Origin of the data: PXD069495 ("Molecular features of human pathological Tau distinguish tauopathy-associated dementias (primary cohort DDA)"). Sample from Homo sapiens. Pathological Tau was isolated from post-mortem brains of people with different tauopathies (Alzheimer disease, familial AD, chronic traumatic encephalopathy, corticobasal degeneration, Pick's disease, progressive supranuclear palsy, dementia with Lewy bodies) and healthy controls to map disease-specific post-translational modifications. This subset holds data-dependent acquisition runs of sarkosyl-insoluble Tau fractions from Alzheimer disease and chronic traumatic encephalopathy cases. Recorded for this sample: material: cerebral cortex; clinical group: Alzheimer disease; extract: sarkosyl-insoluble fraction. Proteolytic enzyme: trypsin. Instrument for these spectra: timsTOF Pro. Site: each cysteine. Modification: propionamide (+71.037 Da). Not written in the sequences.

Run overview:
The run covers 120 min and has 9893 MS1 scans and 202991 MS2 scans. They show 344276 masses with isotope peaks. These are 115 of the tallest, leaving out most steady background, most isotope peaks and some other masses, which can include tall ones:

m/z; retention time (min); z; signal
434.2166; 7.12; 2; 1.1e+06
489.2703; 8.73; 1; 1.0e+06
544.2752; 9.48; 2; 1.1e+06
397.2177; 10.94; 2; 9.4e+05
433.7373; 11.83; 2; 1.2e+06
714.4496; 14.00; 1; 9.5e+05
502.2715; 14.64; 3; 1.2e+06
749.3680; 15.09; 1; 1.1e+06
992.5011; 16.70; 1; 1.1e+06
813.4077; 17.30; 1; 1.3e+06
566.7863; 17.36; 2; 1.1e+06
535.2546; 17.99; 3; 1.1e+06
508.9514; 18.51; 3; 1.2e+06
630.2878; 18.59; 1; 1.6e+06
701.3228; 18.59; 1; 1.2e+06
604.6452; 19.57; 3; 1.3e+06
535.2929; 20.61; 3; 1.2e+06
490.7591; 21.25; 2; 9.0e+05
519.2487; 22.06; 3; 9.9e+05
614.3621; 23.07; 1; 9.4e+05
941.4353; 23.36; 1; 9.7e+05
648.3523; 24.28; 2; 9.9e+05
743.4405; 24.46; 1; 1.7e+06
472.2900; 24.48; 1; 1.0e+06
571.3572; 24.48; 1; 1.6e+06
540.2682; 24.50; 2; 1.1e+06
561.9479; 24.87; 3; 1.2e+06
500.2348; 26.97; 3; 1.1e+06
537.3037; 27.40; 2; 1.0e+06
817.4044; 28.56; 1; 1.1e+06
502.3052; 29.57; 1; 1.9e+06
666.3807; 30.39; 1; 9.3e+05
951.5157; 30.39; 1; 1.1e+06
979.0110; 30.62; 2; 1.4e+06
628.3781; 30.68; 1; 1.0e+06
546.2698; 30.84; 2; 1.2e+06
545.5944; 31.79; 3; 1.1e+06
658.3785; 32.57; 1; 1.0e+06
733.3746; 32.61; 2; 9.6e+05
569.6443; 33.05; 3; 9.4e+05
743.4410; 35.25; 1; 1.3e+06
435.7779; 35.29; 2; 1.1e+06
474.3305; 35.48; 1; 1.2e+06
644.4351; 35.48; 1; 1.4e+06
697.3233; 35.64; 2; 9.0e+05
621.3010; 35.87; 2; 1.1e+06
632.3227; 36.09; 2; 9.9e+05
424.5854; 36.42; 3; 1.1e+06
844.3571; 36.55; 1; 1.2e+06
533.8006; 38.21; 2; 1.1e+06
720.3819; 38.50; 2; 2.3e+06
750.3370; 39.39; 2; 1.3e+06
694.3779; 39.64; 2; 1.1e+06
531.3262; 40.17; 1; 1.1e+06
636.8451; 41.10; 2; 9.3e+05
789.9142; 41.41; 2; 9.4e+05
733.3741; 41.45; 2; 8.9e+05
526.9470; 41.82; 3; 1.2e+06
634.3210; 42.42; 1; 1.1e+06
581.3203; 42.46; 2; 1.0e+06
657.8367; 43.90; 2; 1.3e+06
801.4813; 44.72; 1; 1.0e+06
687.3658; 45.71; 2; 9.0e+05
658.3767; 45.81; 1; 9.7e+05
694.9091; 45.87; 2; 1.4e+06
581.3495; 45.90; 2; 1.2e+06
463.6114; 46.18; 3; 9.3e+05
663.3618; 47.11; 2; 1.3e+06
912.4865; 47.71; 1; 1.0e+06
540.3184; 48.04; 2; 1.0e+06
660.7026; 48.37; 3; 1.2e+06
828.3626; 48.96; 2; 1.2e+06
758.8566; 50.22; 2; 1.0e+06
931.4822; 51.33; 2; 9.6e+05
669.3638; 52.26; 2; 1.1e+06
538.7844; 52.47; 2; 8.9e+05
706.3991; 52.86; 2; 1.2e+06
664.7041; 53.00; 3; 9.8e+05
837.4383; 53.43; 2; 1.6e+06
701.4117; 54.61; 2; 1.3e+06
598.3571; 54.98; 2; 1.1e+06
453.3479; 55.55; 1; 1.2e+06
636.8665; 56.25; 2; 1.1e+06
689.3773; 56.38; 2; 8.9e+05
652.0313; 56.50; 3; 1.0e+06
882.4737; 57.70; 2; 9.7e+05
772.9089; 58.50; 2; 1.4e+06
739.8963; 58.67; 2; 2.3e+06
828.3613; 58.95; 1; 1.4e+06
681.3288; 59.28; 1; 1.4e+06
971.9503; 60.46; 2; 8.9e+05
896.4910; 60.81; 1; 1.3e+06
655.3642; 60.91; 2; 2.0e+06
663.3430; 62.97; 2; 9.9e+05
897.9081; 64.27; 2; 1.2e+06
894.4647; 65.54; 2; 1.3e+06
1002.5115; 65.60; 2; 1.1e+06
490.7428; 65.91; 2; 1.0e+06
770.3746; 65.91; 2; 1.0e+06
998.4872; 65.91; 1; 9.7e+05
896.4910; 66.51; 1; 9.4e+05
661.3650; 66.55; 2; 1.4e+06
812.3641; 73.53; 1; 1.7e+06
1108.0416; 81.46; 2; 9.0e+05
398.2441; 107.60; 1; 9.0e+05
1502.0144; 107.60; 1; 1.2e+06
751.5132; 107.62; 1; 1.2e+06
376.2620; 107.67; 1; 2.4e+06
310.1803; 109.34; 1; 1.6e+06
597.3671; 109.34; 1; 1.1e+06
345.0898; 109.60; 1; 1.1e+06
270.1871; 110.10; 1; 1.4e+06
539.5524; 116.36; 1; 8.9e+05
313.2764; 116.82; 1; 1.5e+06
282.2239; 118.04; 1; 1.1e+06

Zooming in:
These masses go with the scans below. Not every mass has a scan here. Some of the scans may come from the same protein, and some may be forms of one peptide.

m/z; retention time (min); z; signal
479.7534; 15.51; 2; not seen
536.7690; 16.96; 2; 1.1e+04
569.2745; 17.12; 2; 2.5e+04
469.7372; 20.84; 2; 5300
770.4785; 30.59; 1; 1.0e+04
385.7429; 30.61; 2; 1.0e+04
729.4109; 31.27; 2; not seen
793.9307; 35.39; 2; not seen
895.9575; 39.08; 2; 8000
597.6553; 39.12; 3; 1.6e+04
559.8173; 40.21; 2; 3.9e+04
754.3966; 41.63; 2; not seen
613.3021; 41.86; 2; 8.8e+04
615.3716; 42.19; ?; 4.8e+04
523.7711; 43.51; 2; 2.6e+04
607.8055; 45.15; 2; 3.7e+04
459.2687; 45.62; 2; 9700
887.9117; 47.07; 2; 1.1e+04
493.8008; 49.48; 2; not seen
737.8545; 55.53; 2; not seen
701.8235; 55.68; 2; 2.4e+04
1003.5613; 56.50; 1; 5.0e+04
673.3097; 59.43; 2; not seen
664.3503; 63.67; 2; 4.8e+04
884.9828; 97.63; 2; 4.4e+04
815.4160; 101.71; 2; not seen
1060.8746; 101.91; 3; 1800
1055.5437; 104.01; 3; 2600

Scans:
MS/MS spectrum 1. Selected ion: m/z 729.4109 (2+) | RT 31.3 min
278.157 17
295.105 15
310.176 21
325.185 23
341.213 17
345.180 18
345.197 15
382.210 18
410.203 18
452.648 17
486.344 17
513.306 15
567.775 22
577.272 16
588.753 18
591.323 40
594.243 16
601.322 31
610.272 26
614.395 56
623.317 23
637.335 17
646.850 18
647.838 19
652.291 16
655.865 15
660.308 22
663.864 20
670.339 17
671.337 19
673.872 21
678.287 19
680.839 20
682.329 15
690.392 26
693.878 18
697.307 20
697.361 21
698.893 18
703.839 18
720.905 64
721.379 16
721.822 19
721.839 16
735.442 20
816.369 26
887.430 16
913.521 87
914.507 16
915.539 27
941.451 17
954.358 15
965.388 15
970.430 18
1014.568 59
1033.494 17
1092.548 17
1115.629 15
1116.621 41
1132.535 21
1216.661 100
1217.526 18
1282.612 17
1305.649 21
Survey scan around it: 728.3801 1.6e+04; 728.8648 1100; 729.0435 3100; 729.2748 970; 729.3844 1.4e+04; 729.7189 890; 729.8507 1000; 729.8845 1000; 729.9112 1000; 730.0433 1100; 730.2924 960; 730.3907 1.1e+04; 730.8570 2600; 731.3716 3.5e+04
Explained peaks:
  486.344 y4
  614.395 y5
  913.521 y8
  1014.568 y9
  1115.629 y10
  1216.661 y11
  663.864 y12-H2O^2
  325.185 b3-H2O
  720.905 parent-NH3^2
Top hit: IQTTTGNQQVLVR, 99%
Protein: Retinol dehydrogenase 11 (RDH11, Q8TC12)

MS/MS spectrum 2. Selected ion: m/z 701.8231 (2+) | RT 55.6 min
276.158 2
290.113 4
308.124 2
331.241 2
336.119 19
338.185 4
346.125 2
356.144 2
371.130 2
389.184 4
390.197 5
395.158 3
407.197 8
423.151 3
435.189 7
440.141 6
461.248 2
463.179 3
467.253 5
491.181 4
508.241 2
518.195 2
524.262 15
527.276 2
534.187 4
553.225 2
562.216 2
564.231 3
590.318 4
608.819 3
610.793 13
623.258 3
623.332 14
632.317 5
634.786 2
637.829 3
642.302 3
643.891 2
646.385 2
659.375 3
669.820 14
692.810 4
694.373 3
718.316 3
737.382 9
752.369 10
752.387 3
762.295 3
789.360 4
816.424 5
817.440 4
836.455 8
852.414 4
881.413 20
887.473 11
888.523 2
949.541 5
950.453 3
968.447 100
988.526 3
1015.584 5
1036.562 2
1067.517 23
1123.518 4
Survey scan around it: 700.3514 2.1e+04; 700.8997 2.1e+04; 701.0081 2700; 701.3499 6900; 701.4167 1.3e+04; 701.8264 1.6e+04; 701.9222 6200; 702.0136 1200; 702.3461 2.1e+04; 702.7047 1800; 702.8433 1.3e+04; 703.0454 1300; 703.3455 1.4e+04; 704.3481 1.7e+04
Explained peaks:
  338.185 y2
  524.262 y3
  623.332 y4
  752.369 y5
  881.413 y6
  968.447 y7
  1067.517 y8
  336.119 b3
  435.189 b4
  762.295 b7-H2O
  308.124 a3
  692.810 parent-H2O^2
  346.125 internal SEE
Top hit: GDYVSEEVWYR, 99%
Protein: AP-2 complex subunit alpha-1 (AP2A1, O95782) (or a close relative)

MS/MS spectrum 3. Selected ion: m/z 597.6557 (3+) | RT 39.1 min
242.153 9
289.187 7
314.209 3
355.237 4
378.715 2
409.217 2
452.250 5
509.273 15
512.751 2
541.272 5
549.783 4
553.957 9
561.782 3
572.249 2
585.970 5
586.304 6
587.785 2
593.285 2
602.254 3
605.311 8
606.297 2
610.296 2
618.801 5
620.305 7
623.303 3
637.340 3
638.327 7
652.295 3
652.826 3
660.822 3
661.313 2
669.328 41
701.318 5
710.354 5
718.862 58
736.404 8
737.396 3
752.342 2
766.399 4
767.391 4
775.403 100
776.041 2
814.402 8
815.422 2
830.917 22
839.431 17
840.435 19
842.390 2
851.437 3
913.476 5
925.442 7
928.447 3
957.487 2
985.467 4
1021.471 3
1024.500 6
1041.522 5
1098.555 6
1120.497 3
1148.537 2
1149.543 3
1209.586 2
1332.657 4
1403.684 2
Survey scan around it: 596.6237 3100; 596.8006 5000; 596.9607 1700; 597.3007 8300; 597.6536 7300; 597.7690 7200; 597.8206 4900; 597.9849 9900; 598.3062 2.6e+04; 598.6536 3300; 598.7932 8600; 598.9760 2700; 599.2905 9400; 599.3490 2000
Explained peaks:
  289.187 y3
  452.250 y4
  509.273 y5
  637.340 y6
  736.404 y7
  851.437 y8
  561.782 y10^2
  618.801 y11^2
  669.328 y12^2
  718.862 y13^2
  775.403 y14^2
  839.431 y15^2
  242.153 b2
  355.237 b3
  620.305 y6-NH3
  610.296 y11-NH3^2
  660.822 y12-NH3^2
  710.354 y13-NH3^2
  766.399 y14-H2O^2
  830.917 y15-NH3^2
  814.402 b15-NH3^2
  314.209 internal IVT
Top hit: LQIVTNRDDVQGYAAK, 99%
Protein: AP-2 complex subunit alpha-1 (AP2A1, O95782)

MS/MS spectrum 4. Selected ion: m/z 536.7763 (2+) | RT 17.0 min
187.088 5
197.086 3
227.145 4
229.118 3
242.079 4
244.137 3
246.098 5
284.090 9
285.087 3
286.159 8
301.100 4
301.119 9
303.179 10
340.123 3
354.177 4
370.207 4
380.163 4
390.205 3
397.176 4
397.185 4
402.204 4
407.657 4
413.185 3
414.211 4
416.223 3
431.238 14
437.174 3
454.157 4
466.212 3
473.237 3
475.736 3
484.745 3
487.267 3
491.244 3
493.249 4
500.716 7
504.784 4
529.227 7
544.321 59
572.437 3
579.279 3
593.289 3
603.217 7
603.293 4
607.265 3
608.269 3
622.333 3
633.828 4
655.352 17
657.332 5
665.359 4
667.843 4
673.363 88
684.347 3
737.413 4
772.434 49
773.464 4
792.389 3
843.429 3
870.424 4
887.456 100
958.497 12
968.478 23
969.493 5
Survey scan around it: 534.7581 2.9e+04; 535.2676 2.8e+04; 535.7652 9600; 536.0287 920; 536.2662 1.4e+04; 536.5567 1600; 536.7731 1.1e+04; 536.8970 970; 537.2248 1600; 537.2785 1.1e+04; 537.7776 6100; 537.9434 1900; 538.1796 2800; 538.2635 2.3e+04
Explained peaks:
  303.179 y2
  431.238 y3
  544.321 y4
  673.363 y5
  772.434 y6
  887.456 y7
  958.497 y8
  301.119 b3
  529.227 b5
  414.211 y3-NH3
  655.352 y5-H2O
  870.424 y7-NH3
  284.090 b3-NH3
  229.118 internal VE
  370.207 internal LQQ
Top hit: NADVELQQR, 99%
Protein: AP-2 complex subunit alpha-1 (AP2A1, O95782) (or a close relative)

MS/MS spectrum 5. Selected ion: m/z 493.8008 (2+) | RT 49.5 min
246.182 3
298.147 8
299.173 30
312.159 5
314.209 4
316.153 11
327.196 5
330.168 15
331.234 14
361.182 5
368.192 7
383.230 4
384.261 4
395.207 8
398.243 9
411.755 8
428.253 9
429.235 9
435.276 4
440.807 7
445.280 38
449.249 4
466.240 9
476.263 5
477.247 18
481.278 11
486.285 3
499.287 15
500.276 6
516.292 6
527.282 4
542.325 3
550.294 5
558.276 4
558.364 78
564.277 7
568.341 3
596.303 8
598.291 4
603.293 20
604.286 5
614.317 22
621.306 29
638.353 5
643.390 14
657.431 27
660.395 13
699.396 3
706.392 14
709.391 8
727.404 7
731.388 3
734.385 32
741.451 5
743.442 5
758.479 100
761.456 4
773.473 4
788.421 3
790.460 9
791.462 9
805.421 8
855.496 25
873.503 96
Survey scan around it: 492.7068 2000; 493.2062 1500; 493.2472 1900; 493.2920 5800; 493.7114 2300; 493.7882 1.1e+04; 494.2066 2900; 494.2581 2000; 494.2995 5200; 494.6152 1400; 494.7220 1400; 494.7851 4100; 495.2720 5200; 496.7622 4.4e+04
Explained peaks:
  331.234 y3
  445.280 y4
  558.364 y5
  657.431 y6
  758.479 y7
  873.503 y8
  330.168 b3
  429.235 b4
  542.325 b5
  727.404 b7
  314.209 y3-NH3
  428.253 y4-NH3
  741.451 y7-NH3
  855.496 y8-H2O
  312.159 b3-H2O
  638.353 b6-H2O
  709.391 b7-H2O
  299.173 internal INA
  316.153 internal DTV
  398.243 internal VINA
Top hit: IDTVINALK, 99%
Protein: AP-2 complex subunit alpha-1 (AP2A1, O95782)

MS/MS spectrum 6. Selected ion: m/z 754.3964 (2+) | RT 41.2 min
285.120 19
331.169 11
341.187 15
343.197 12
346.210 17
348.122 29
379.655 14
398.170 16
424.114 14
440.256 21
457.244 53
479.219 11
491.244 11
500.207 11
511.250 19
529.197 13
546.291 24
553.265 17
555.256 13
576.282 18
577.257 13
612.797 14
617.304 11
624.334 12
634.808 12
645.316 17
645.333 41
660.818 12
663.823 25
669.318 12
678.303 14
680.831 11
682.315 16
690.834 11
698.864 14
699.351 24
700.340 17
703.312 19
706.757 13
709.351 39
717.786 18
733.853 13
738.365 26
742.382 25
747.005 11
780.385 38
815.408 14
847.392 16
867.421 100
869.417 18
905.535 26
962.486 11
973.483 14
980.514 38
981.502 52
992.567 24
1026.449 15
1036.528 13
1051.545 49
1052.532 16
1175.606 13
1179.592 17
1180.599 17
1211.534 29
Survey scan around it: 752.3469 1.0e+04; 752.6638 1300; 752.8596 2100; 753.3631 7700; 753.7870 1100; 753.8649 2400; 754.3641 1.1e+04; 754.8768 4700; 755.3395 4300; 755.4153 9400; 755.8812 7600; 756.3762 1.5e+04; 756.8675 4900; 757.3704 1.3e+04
Explained peaks:
  546.291 y5
  709.351 y6
  780.385 y7
  867.421 y8
  980.514 y9
  1051.545 y10
  1179.592 y11
  457.244 b4
  962.486 b9
  645.333 y12-H2O^2
  511.250 b5-NH3
  624.334 b6-NH3
  343.197 internal ALSA
  1180.599 y11 iso1
Top hit: ISQQALSAYAQAEK, 99%
Protein: Tetratricopeptide repeat protein 5 (TTC5, Q8N0Z6)

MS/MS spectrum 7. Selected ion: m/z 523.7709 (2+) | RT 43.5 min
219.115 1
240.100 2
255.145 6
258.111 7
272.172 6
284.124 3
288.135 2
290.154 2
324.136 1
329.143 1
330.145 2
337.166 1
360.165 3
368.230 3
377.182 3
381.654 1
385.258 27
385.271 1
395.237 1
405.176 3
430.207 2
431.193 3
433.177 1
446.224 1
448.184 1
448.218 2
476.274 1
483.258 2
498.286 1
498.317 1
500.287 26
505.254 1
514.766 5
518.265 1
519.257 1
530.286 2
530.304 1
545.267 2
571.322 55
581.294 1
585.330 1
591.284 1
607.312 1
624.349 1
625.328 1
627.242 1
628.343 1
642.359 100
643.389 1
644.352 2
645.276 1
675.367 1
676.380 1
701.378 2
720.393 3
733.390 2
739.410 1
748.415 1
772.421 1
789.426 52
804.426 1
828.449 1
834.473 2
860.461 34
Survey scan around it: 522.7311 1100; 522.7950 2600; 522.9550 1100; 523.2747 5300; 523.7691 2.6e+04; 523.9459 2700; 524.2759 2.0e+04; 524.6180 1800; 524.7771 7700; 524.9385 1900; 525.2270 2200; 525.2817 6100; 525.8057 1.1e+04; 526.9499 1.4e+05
Explained peaks:
  272.172 y2
  385.258 y3
  500.287 y4
  571.322 y5
  642.359 y6
  789.426 y7
  860.461 y8
  258.111 b3
  405.176 b4
  255.145 y2-NH3
  368.230 y3-NH3
  483.258 y4-NH3
  624.349 y6-H2O
  625.328 y6-NH3
  240.100 b3-H2O
  377.182 a4
  514.766 parent-H2O^2
  219.115 internal AF
Top hit: GEAFAADIPR, 99%
Protein: AP-2 complex subunit alpha-1 (AP2A1, O95782)

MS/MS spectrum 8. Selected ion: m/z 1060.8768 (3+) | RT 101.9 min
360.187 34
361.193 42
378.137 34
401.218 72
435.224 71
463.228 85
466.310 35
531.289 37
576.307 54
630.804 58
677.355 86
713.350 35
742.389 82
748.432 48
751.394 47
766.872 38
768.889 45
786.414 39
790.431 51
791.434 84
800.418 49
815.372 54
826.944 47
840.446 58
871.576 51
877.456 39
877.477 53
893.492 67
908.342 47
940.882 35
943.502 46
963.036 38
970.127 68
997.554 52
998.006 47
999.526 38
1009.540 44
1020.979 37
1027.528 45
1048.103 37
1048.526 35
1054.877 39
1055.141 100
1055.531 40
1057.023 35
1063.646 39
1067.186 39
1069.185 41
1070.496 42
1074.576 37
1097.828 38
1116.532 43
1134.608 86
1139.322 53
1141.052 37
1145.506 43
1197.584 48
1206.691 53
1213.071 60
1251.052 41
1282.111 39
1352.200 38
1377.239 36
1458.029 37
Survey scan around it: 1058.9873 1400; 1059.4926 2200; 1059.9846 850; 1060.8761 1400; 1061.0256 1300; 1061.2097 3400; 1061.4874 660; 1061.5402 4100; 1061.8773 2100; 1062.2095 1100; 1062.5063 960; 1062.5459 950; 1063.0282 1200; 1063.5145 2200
Explained peaks:
  401.218 y3
  742.389 y6
  630.804 y10^2
  463.228 b4
  576.307 b5
  677.355 b6
  790.431 b7
  877.477 b8
  1134.608 b11
  435.224 a4
  1054.877 parent-H2O^3
Top hit: AVEYLTLSSVASTDVLATVLEEM[Oxidation]PPFPER, 90%
Protein: AP-2 complex subunit alpha-1 (AP2A1, O95782)

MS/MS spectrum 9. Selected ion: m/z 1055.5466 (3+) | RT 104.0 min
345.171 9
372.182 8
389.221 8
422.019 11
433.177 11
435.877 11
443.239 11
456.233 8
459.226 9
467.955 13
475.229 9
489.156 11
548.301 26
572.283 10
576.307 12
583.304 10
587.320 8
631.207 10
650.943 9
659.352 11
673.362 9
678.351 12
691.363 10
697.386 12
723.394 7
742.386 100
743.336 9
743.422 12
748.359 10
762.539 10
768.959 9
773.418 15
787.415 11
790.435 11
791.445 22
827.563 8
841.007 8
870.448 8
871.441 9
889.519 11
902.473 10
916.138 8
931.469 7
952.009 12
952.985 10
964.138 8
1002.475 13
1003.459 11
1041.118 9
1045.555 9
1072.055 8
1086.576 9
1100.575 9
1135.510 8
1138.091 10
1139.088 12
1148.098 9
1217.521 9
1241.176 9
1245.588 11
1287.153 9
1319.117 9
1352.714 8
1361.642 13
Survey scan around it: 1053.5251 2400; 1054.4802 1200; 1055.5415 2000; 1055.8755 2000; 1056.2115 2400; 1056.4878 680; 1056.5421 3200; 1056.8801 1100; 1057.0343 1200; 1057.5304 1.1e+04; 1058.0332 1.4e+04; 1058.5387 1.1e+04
Compared with scan 8, the neutral mass is about 15.99 Da lighter. The peaks in common include that scan's b5, b7 and y6.
Explained peaks:
  742.386 y6
  1002.475 y8
  576.307 b5
  790.435 b7
  659.352 b6-H2O
  1045.555 b10-H2O
Top hit: AVEYLTLSSVASTDVLATVLEEMPPFPER, 60%
Protein: AP-2 complex subunit alpha-1 (AP2A1, O95782), if the peptide is right

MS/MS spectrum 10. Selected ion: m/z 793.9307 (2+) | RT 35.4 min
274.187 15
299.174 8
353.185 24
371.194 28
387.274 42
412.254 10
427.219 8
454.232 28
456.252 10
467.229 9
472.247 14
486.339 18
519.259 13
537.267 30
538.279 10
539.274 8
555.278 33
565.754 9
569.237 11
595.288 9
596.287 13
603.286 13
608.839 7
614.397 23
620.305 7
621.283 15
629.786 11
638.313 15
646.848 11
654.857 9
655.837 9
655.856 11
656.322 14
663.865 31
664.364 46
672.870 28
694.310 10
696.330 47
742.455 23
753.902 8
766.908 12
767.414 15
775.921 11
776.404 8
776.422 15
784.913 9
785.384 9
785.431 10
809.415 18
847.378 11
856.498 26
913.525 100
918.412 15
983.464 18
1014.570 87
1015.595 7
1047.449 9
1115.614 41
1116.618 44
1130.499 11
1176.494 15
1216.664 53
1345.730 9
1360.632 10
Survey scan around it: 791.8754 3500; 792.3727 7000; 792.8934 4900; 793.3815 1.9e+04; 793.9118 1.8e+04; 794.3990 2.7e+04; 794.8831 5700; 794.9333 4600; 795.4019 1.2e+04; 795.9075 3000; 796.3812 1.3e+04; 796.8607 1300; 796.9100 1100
Relative to scan 1, this peptide measures about 129.04 Da heavier. Recurring here: scan 1's y4, y5, y8, y9, y10 and y11.
Explained peaks:
  274.187 y2
  387.274 y3
  486.339 y4
  614.397 y5
  742.455 y6
  856.498 y7
  913.525 y8
  1014.570 y9
  1115.614 y10
  1216.664 y11
  608.839 y11^2
  672.870 y12^2
  371.194 b3
  472.247 b4
  663.865 y12-H2O^2
  664.364 y12-NH3^2
  353.185 b3-H2O
  454.232 b4-H2O
  555.278 b5-H2O
  656.322 b6-H2O
  784.913 parent-H2O^2
  1116.618 y10 iso1
Top hit: EIQTTTGNQQVLVR, 99%
Protein: Retinol dehydrogenase 11 (RDH11, Q8TC12)
Likely interfering peptide: VVEQM[Oxidation]CITQYER, 2+, precursor 793.38. Ions: y4 595.288, y5 696.330, y6 809.415, y7 983.464, y8 1130.499

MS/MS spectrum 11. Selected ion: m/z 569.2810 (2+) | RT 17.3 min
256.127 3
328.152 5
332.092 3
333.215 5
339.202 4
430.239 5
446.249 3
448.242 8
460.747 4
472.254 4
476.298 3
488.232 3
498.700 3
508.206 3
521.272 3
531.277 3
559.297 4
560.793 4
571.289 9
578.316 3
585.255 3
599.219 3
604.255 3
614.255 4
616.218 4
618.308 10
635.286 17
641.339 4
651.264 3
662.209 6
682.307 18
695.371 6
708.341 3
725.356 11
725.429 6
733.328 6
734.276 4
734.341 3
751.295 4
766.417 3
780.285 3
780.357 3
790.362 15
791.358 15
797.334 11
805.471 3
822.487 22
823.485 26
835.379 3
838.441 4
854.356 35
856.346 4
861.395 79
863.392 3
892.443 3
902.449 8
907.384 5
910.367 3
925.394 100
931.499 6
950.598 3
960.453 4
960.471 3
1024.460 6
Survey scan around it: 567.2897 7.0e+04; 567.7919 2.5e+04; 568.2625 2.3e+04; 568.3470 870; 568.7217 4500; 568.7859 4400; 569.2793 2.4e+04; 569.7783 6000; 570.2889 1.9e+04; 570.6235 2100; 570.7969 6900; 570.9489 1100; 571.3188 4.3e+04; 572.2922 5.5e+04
Explained peaks:
  333.215 y3
  448.242 y4
  682.307 y6
  797.334 y7
  854.356 y8
  925.394 y9
  1024.460 y10
  531.277 y5-CH4SO
  618.308 y6-CH4SO
  790.362 y8-CH4SO
  861.395 y9-CH4SO
  907.384 y9-H2O
Top hit: LVAGDSM[Oxidation]DSVK, 99%
Protein: AP-2 complex subunit alpha-1 (AP2A1, O95782)

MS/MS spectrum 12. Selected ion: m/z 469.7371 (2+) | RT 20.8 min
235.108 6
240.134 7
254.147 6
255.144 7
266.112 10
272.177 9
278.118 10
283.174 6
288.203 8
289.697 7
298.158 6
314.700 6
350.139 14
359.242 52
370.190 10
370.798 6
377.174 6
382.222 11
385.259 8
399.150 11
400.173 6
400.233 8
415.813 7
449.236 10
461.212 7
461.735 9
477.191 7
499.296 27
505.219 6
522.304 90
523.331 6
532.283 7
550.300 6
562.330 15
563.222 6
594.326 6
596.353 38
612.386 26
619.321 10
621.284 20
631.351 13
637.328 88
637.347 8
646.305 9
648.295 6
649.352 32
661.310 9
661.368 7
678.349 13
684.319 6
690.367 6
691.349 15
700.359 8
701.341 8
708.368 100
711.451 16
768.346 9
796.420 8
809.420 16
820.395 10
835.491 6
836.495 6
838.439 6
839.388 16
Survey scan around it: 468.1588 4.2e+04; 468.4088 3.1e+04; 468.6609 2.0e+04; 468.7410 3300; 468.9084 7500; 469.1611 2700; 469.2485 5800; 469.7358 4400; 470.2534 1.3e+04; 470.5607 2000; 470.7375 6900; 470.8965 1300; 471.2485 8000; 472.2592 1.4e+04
Explained peaks:
  288.203 y2
  359.242 y3
  522.304 y4
  637.328 y5
  708.368 y6
  809.420 y7
  619.321 y5-H2O
  690.367 y6-H2O
  691.349 y6-NH3
  399.150 b4-H2O
  461.212 parent-NH3^2
  235.108 internal YA
Top hit: ETADYAIR, 99%
Protein: AP-2 complex subunit alpha-1 (AP2A1, O95782)

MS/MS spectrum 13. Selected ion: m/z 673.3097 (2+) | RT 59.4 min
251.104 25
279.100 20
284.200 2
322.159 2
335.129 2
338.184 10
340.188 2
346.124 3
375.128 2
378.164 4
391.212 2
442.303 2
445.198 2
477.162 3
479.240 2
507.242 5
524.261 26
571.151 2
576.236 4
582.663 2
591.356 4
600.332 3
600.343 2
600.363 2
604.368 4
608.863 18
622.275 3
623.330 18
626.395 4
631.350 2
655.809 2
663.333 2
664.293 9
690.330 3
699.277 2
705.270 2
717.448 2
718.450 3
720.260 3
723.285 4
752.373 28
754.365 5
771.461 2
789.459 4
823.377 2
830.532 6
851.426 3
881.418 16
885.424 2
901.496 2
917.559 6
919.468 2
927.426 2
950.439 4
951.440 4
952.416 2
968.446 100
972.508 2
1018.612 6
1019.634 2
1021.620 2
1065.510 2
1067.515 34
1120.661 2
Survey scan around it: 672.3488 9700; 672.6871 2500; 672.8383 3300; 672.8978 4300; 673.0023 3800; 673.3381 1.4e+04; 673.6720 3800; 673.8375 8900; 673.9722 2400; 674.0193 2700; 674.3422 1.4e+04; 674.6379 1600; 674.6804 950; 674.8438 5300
Relative to scan 2, the neutral mass is about 57.03 Da lighter. Shared peaks include scan 2's y2, y3, y4, y5, y6, y7 and y8. Shifted by that mass: scan 2's b3 to 279.100 (b2 here), b4 to 378.164 (b3 here).
Explained peaks:
  338.184 y2
  524.261 y3
  623.330 y4
  752.373 y5
  881.418 y6
  968.446 y7
  1067.515 y8
  279.100 b2
  378.164 b3
  723.285 b6
  507.242 y3-NH3
  950.439 y7-H2O
  576.236 b5-H2O
  705.270 b6-H2O
  251.104 a2
  346.124 internal SEE
  951.440 y7-H2O iso1
Top hit: DYVSEEVWYR, 99%
Protein: AP-2 complex subunit alpha-1 (AP2A1, O95782) (or a close relative)

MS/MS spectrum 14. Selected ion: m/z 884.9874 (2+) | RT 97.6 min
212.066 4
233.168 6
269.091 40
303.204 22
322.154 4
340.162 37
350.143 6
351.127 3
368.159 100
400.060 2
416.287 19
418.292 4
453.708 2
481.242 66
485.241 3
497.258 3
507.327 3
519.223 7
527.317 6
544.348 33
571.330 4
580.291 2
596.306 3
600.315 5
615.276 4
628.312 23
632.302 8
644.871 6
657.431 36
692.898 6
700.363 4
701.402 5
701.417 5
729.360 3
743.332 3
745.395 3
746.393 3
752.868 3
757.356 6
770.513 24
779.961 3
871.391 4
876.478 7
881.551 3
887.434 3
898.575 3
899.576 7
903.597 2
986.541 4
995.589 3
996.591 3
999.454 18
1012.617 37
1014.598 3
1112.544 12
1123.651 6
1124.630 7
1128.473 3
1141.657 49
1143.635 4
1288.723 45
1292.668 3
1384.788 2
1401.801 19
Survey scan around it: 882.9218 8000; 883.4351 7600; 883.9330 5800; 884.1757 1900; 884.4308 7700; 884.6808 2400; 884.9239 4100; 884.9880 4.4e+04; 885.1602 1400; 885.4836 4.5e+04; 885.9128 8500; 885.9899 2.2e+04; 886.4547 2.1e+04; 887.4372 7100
Explained peaks:
  303.204 y3
  416.287 y4
  544.348 y5
  657.431 y6
  770.513 y7
  898.575 y8
  1012.617 y9
  1141.657 y10
  571.330 y10^2
  1288.723 y11
  644.871 y11^2
  1401.801 y12
  701.402 y12^2
  212.066 b2
  269.091 b3
  368.159 b4
  481.242 b5
  628.312 b6
  757.356 b7
  871.391 b8
  999.454 b9
  1112.544 b10
  527.317 y5-NH3
  881.551 y8-NH3
  995.589 y9-NH3
  1123.651 y10-H2O
  1124.630 y10-NH3
  1384.788 y12-NH3
  692.898 y12-NH3^2
  350.143 b4-H2O
  351.127 b4-NH3
  340.162 a4
  600.315 a6
  729.360 a7
  876.478 parent-NH3^2
  519.223 internal FENQ
Top hit: N[Ammonia-loss]NGVLFENQLLQIGVK, 35%; else NN[Ammonia-loss]GVLFENQLLQIGVK, 35%
The peaks do not settle the modification site.
Protein: AP-2 complex subunit alpha-1 (AP2A1, O95782), if the peptide is right

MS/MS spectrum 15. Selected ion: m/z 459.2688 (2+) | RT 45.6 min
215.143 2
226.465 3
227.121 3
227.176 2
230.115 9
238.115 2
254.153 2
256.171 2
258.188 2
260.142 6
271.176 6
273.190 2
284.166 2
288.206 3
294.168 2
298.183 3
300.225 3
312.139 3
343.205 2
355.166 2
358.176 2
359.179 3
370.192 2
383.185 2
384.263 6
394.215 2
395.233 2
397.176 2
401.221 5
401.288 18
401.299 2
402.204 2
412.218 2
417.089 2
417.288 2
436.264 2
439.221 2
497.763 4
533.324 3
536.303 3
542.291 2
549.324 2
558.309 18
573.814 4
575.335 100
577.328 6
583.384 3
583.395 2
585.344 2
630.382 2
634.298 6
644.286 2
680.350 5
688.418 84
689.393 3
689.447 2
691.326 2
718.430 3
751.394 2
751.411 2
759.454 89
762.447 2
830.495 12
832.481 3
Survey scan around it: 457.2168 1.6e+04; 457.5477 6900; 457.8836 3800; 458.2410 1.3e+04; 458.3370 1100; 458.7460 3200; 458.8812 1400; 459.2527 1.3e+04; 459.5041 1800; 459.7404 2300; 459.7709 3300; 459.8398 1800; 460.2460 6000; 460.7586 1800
Explained peaks:
  288.206 y2
  401.288 y3
  575.335 y4
  688.418 y5
  759.454 y6
  830.495 y7
  230.115 b3
  271.176 y2-NH3
  384.263 y3-NH3
  558.309 y4-NH3
  227.176 internal LL
  359.179 internal ALC
  401.221 internal LCL
Top hit: SAALCLLR, 99%
Protein: AP-2 complex subunit alpha-1 (AP2A1, O95782) (or a close relative)

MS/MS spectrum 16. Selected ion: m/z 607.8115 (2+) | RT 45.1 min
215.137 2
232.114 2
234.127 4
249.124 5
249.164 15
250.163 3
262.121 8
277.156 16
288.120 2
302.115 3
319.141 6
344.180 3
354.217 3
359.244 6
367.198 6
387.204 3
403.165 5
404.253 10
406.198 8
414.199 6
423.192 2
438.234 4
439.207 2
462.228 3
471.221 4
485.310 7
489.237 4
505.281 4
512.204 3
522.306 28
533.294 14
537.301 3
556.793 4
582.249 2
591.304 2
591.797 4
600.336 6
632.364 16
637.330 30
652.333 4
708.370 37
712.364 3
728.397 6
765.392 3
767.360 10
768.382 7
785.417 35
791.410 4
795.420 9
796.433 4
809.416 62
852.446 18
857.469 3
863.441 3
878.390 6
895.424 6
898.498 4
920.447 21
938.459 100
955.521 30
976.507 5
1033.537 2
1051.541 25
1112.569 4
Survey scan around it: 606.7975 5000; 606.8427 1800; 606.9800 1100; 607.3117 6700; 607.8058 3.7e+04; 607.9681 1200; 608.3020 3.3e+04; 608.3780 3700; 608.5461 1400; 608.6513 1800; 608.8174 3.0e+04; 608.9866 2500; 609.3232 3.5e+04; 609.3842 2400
Compared with scan 12, the neutral mass is about 276.15 Da heavier. The peaks in common include that scan's y3, y4, y5, y6 and y7.
Explained peaks:
  359.244 y3
  522.306 y4
  637.330 y5
  708.370 y6
  809.416 y7
  938.459 y8
  1051.541 y9
  277.156 b2
  406.198 b3
  505.281 y4-NH3
  791.410 y7-H2O
  920.447 y8-H2O
  1033.537 y9-H2O
  489.237 b4-H2O
  249.164 a2
  288.120 internal TAD
  344.180 internal LET
Top hit: YLETADYAIR, 99%
Protein: AP-2 complex subunit alpha-1 (AP2A1, O95782)

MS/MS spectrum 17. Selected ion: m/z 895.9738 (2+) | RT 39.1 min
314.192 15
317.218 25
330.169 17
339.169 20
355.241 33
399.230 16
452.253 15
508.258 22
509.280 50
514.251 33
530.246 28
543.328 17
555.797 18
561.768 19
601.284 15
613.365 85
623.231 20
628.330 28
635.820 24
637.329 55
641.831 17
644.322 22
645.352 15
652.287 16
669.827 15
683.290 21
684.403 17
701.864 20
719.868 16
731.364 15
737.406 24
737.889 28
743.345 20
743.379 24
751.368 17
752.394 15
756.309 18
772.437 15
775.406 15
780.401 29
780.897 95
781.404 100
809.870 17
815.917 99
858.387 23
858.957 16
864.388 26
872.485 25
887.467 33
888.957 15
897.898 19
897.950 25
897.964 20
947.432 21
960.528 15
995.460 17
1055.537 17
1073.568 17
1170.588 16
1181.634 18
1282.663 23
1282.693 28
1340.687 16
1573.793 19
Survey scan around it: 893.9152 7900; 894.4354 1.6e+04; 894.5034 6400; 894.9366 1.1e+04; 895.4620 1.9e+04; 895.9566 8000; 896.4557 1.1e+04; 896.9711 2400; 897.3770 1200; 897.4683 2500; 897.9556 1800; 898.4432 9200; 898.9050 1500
Explained peaks:
  452.253 y4
  509.280 y5
  637.329 y6
  775.406 y14^2
  1055.537 b9
  1282.663 b11
  641.831 b11^2
  1573.793 b14
  743.379 b13-NH3^2
  887.467 parent-NH3^2
Top hit: LQIVTNRDDVQGYAAK, 40%
Protein: AP-2 complex subunit alpha-1 (AP2A1, O95782), if the peptide is right

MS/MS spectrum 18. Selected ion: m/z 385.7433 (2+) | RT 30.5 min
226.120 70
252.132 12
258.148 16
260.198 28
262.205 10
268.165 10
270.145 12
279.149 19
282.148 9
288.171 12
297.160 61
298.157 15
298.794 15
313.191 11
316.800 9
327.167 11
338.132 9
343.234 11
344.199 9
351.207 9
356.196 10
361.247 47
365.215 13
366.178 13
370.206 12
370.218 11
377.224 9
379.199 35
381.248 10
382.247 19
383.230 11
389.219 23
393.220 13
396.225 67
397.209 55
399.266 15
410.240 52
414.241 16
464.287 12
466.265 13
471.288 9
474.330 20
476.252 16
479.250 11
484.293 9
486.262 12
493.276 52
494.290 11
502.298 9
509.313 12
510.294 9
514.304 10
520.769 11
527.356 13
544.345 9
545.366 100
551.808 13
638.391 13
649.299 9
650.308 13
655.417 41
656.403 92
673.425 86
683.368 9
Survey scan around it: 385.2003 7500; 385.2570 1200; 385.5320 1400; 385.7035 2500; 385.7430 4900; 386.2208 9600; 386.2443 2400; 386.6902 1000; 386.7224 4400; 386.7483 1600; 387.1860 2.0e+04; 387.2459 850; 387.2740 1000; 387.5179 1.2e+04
Explained peaks:
  260.198 y2
  361.247 y3
  474.330 y4
  545.366 y5
  673.425 y6
  226.120 b2
  297.160 b3
  410.240 b4
  343.234 y3-H2O
  527.356 y5-H2O
  655.417 y6-H2O
  656.403 y6-NH3
  279.149 b3-H2O
  393.220 b4-NH3
  493.276 b5-H2O
  382.247 a4
  377.224 parent-NH3^2
Top hit: PQALTLK, 98%
Protein: AP-2 complex subunit alpha-1 (AP2A1, O95782)

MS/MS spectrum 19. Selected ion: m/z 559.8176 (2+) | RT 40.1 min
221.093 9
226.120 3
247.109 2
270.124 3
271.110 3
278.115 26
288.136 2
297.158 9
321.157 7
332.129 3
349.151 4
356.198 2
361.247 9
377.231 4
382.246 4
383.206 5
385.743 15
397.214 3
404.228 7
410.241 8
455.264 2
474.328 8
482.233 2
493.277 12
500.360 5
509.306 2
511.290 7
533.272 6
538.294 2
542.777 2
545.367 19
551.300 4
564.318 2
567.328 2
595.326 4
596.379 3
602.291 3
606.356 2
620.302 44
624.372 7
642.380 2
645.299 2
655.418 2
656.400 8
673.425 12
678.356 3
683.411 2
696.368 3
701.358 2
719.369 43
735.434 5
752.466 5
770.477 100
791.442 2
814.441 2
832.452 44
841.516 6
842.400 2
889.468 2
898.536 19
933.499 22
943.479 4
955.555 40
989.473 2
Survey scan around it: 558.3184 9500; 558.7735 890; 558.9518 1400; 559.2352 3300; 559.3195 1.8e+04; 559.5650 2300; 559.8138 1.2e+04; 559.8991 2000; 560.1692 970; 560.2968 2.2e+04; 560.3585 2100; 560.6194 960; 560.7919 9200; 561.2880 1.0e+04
Compared with scan 18, this peptide measures about 348.15 Da heavier. Shared peaks include scan 18's y3, y4, y5 and y6. Shifted by that mass: scan 18's b3 to 645.299 (b7 here).
Explained peaks:
  361.247 y3
  474.328 y4
  545.367 y5
  673.425 y6
  770.477 y7
  385.743 y7^2
  841.516 y8
  898.536 y9
  955.555 y10
  221.093 b2
  278.115 b3
  349.151 b4
  645.299 b7
  655.418 y6-H2O
  656.400 y6-NH3
  752.466 y7-H2O
  377.231 y7-NH3^2
  842.400 b9-NH3
  321.157 a4
  551.300 parent-NH3^2
  226.120 internal PQ
  297.158 internal APQ
  410.241 internal PQAL
  511.290 internal PQALT
  624.372 internal PQALTL
Top hit: YGGAPQALTLK, 99%
Protein: AP-2 complex subunit alpha-1 (AP2A1, O95782)

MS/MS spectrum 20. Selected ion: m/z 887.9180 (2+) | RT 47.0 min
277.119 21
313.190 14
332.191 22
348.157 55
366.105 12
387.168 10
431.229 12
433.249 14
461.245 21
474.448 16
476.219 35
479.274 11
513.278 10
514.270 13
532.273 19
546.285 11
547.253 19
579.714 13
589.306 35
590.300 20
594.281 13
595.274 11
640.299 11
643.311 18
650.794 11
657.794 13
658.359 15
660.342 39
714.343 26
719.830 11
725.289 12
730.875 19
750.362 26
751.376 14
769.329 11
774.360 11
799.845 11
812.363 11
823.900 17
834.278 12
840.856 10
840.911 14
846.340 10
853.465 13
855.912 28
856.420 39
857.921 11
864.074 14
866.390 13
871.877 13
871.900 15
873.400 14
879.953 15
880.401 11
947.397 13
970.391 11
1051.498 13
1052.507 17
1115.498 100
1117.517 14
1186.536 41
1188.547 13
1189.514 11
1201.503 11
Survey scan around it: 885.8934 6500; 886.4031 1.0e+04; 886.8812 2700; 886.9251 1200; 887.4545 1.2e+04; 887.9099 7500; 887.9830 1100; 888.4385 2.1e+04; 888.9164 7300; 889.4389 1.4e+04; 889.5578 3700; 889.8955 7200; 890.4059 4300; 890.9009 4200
Explained peaks:
  947.397 y7
  1115.498 y9
  1186.536 y10
  657.794 y11^2
  714.343 y12^2
  277.119 b2
  348.157 b3
  461.245 b4
  589.306 b5
  660.342 b6
  1051.498 y9-CH4SO
  643.311 b6-NH3
  313.190 internal ALQ
  1052.507 y9-CH4SO iso1
Top hit: FEALQAPACHENM[Oxidation]VK, 75%
Protein: AP-2 complex subunit alpha-1 (AP2A1, O95782), if the peptide is right

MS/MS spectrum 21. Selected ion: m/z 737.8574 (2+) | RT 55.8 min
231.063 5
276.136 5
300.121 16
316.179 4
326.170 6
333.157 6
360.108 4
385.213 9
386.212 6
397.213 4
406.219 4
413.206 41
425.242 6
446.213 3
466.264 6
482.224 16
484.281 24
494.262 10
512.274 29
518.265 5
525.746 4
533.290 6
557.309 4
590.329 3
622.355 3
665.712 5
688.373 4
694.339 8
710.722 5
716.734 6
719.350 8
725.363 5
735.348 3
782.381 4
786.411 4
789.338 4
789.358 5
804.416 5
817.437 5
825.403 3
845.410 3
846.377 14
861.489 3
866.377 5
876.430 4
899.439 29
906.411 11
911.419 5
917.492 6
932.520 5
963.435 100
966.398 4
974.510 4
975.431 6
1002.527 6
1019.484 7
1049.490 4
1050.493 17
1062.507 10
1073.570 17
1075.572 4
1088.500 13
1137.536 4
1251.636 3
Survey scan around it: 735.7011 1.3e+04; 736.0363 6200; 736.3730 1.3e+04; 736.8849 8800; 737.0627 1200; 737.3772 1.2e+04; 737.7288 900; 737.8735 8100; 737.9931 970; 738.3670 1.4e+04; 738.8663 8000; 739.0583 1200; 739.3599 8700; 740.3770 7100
Explained peaks:
  533.290 y4
  719.350 y6
  866.377 y7
  963.435 y8
  482.224 y8^2
  1062.507 y9
  694.339 y12^2
  300.121 b3
  413.206 b4
  512.274 b5
  899.439 y8-CH4SO
  494.262 b5-H2O
  385.213 a4
  484.281 a5
  326.170 internal PDL
  425.242 internal PDLV
Top hit: SPDLVPM[Oxidation]GEWTAR, 98%
Protein: AP-2 complex subunit alpha-1 (AP2A1, O95782)

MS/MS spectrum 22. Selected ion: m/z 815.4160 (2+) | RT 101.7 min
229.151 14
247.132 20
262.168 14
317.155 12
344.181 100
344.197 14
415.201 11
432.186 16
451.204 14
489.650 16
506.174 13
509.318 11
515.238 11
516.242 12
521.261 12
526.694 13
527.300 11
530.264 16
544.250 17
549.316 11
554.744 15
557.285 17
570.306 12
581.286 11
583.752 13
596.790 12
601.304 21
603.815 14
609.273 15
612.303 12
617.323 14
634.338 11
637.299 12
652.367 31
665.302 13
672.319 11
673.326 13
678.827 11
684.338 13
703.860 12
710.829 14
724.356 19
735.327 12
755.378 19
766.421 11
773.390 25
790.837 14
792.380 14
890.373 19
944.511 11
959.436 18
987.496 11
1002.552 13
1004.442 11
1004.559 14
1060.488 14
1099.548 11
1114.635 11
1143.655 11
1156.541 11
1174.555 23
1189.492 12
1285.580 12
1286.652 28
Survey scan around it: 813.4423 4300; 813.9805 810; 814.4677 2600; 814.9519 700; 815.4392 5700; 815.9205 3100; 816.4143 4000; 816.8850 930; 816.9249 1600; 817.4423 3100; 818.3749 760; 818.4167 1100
Explained peaks:
  247.132 y2
  344.181 y3
  415.201 b3
  601.304 b5
  890.373 b7
  1286.652 b11
Top hit: LWDVSCDLLGLPID, 90%
Protein: Retinol dehydrogenase 11 (RDH11, Q8TC12)

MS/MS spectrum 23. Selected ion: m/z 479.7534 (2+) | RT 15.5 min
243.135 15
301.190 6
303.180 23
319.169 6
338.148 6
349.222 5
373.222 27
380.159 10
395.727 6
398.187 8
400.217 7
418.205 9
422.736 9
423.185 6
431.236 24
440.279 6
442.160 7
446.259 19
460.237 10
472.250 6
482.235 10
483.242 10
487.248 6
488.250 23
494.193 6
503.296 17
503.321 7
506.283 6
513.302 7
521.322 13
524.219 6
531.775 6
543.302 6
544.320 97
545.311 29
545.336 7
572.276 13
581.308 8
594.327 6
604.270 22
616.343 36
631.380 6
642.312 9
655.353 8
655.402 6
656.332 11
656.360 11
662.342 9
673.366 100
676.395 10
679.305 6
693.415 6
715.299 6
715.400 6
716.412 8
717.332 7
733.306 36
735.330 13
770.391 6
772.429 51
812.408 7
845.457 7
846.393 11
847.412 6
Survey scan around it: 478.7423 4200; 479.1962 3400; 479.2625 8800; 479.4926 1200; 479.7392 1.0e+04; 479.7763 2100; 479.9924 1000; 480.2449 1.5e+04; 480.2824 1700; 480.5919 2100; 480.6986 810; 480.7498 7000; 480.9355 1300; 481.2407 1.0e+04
Relative to scan 4, the neutral mass is about 114.05 Da lighter. The peaks in common include that scan's y2, y3, y4, y5 and y6.
Explained peaks:
  303.180 y2
  431.236 y3
  544.320 y4
  673.366 y5
  772.429 y6
  656.332 b6
  655.353 y5-H2O
Top hit: ADVELQQR, 99%
Protein: AP-2 complex subunit alpha-1 (AP2A1, O95782) (or a close relative)

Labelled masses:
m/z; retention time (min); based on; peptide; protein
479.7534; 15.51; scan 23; ADVELQQR; AP2A1 (or a close relative)
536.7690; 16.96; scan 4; NADVELQQR; AP2A1 (or a close relative)
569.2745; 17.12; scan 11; LVAGDSM[Oxidation]DSVK; AP2A1
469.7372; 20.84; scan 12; ETADYAIR; AP2A1
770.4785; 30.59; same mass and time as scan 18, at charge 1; PQALTLK; AP2A1
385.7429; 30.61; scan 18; PQALTLK; AP2A1
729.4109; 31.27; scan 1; IQTTTGNQQVLVR; RDH11
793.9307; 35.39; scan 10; EIQTTTGNQQVLVR; RDH11
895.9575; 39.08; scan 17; LQIVTNRDDVQGYAAK (only a guess); AP2A1, if the peptide is right
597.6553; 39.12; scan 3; LQIVTNRDDVQGYAAK; AP2A1
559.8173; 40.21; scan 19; YGGAPQALTLK; AP2A1
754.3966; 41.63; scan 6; ISQQALSAYAQAEK; TTC5
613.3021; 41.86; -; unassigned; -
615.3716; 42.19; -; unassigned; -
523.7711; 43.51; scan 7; GEAFAADIPR; AP2A1
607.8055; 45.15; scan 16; YLETADYAIR; AP2A1
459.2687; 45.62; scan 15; SAALCLLR; AP2A1 (or a close relative)
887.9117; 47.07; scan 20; FEALQAPACHENM[Oxidation]VK (uncertain); AP2A1, if the peptide is right
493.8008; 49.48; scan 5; IDTVINALK; AP2A1
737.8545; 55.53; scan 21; SPDLVPM[Oxidation]GEWTAR; AP2A1
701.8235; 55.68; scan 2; GDYVSEEVWYR; AP2A1 (or a close relative)
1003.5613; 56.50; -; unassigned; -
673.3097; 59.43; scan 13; DYVSEEVWYR; AP2A1 (or a close relative)
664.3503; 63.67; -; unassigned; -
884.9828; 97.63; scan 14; N[Ammonia-loss]NGVLFENQLLQIGVK (only a guess); AP2A1, if the peptide is right
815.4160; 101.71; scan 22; LWDVSCDLLGLPID; RDH11
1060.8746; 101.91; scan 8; AVEYLTLSSVASTDVLATVLEEM[Oxidation]PPFPER; AP2A1
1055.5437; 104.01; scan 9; AVEYLTLSSVASTDVLATVLEEMPPFPER (uncertain); AP2A1, if the peptide is right

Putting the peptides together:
- Scans 1, 10 and 22: 3 peptides of Retinol dehydrogenase 11 (RDH11, Q8TC12). These scans cover residues 84-97 and 305-318 of its 318 residues.
- Scans 2, 3, 4, 5, 7, 8, 11, 12, 13, 15, 16, 18, 19, 21 and 23: 15 peptides of AP-2 complex subunit alpha-1 (AP2A1, O95782). These scans cover residues 144-153, 155-165, 167-174, 179-191, 370-378, 412-421, 454-464, 466-481, 571-608 and 846-856 of its 977 residues. 5 of the peptides could also come from a close relative. Scans 9, 14, 17 and 20 may belong here too.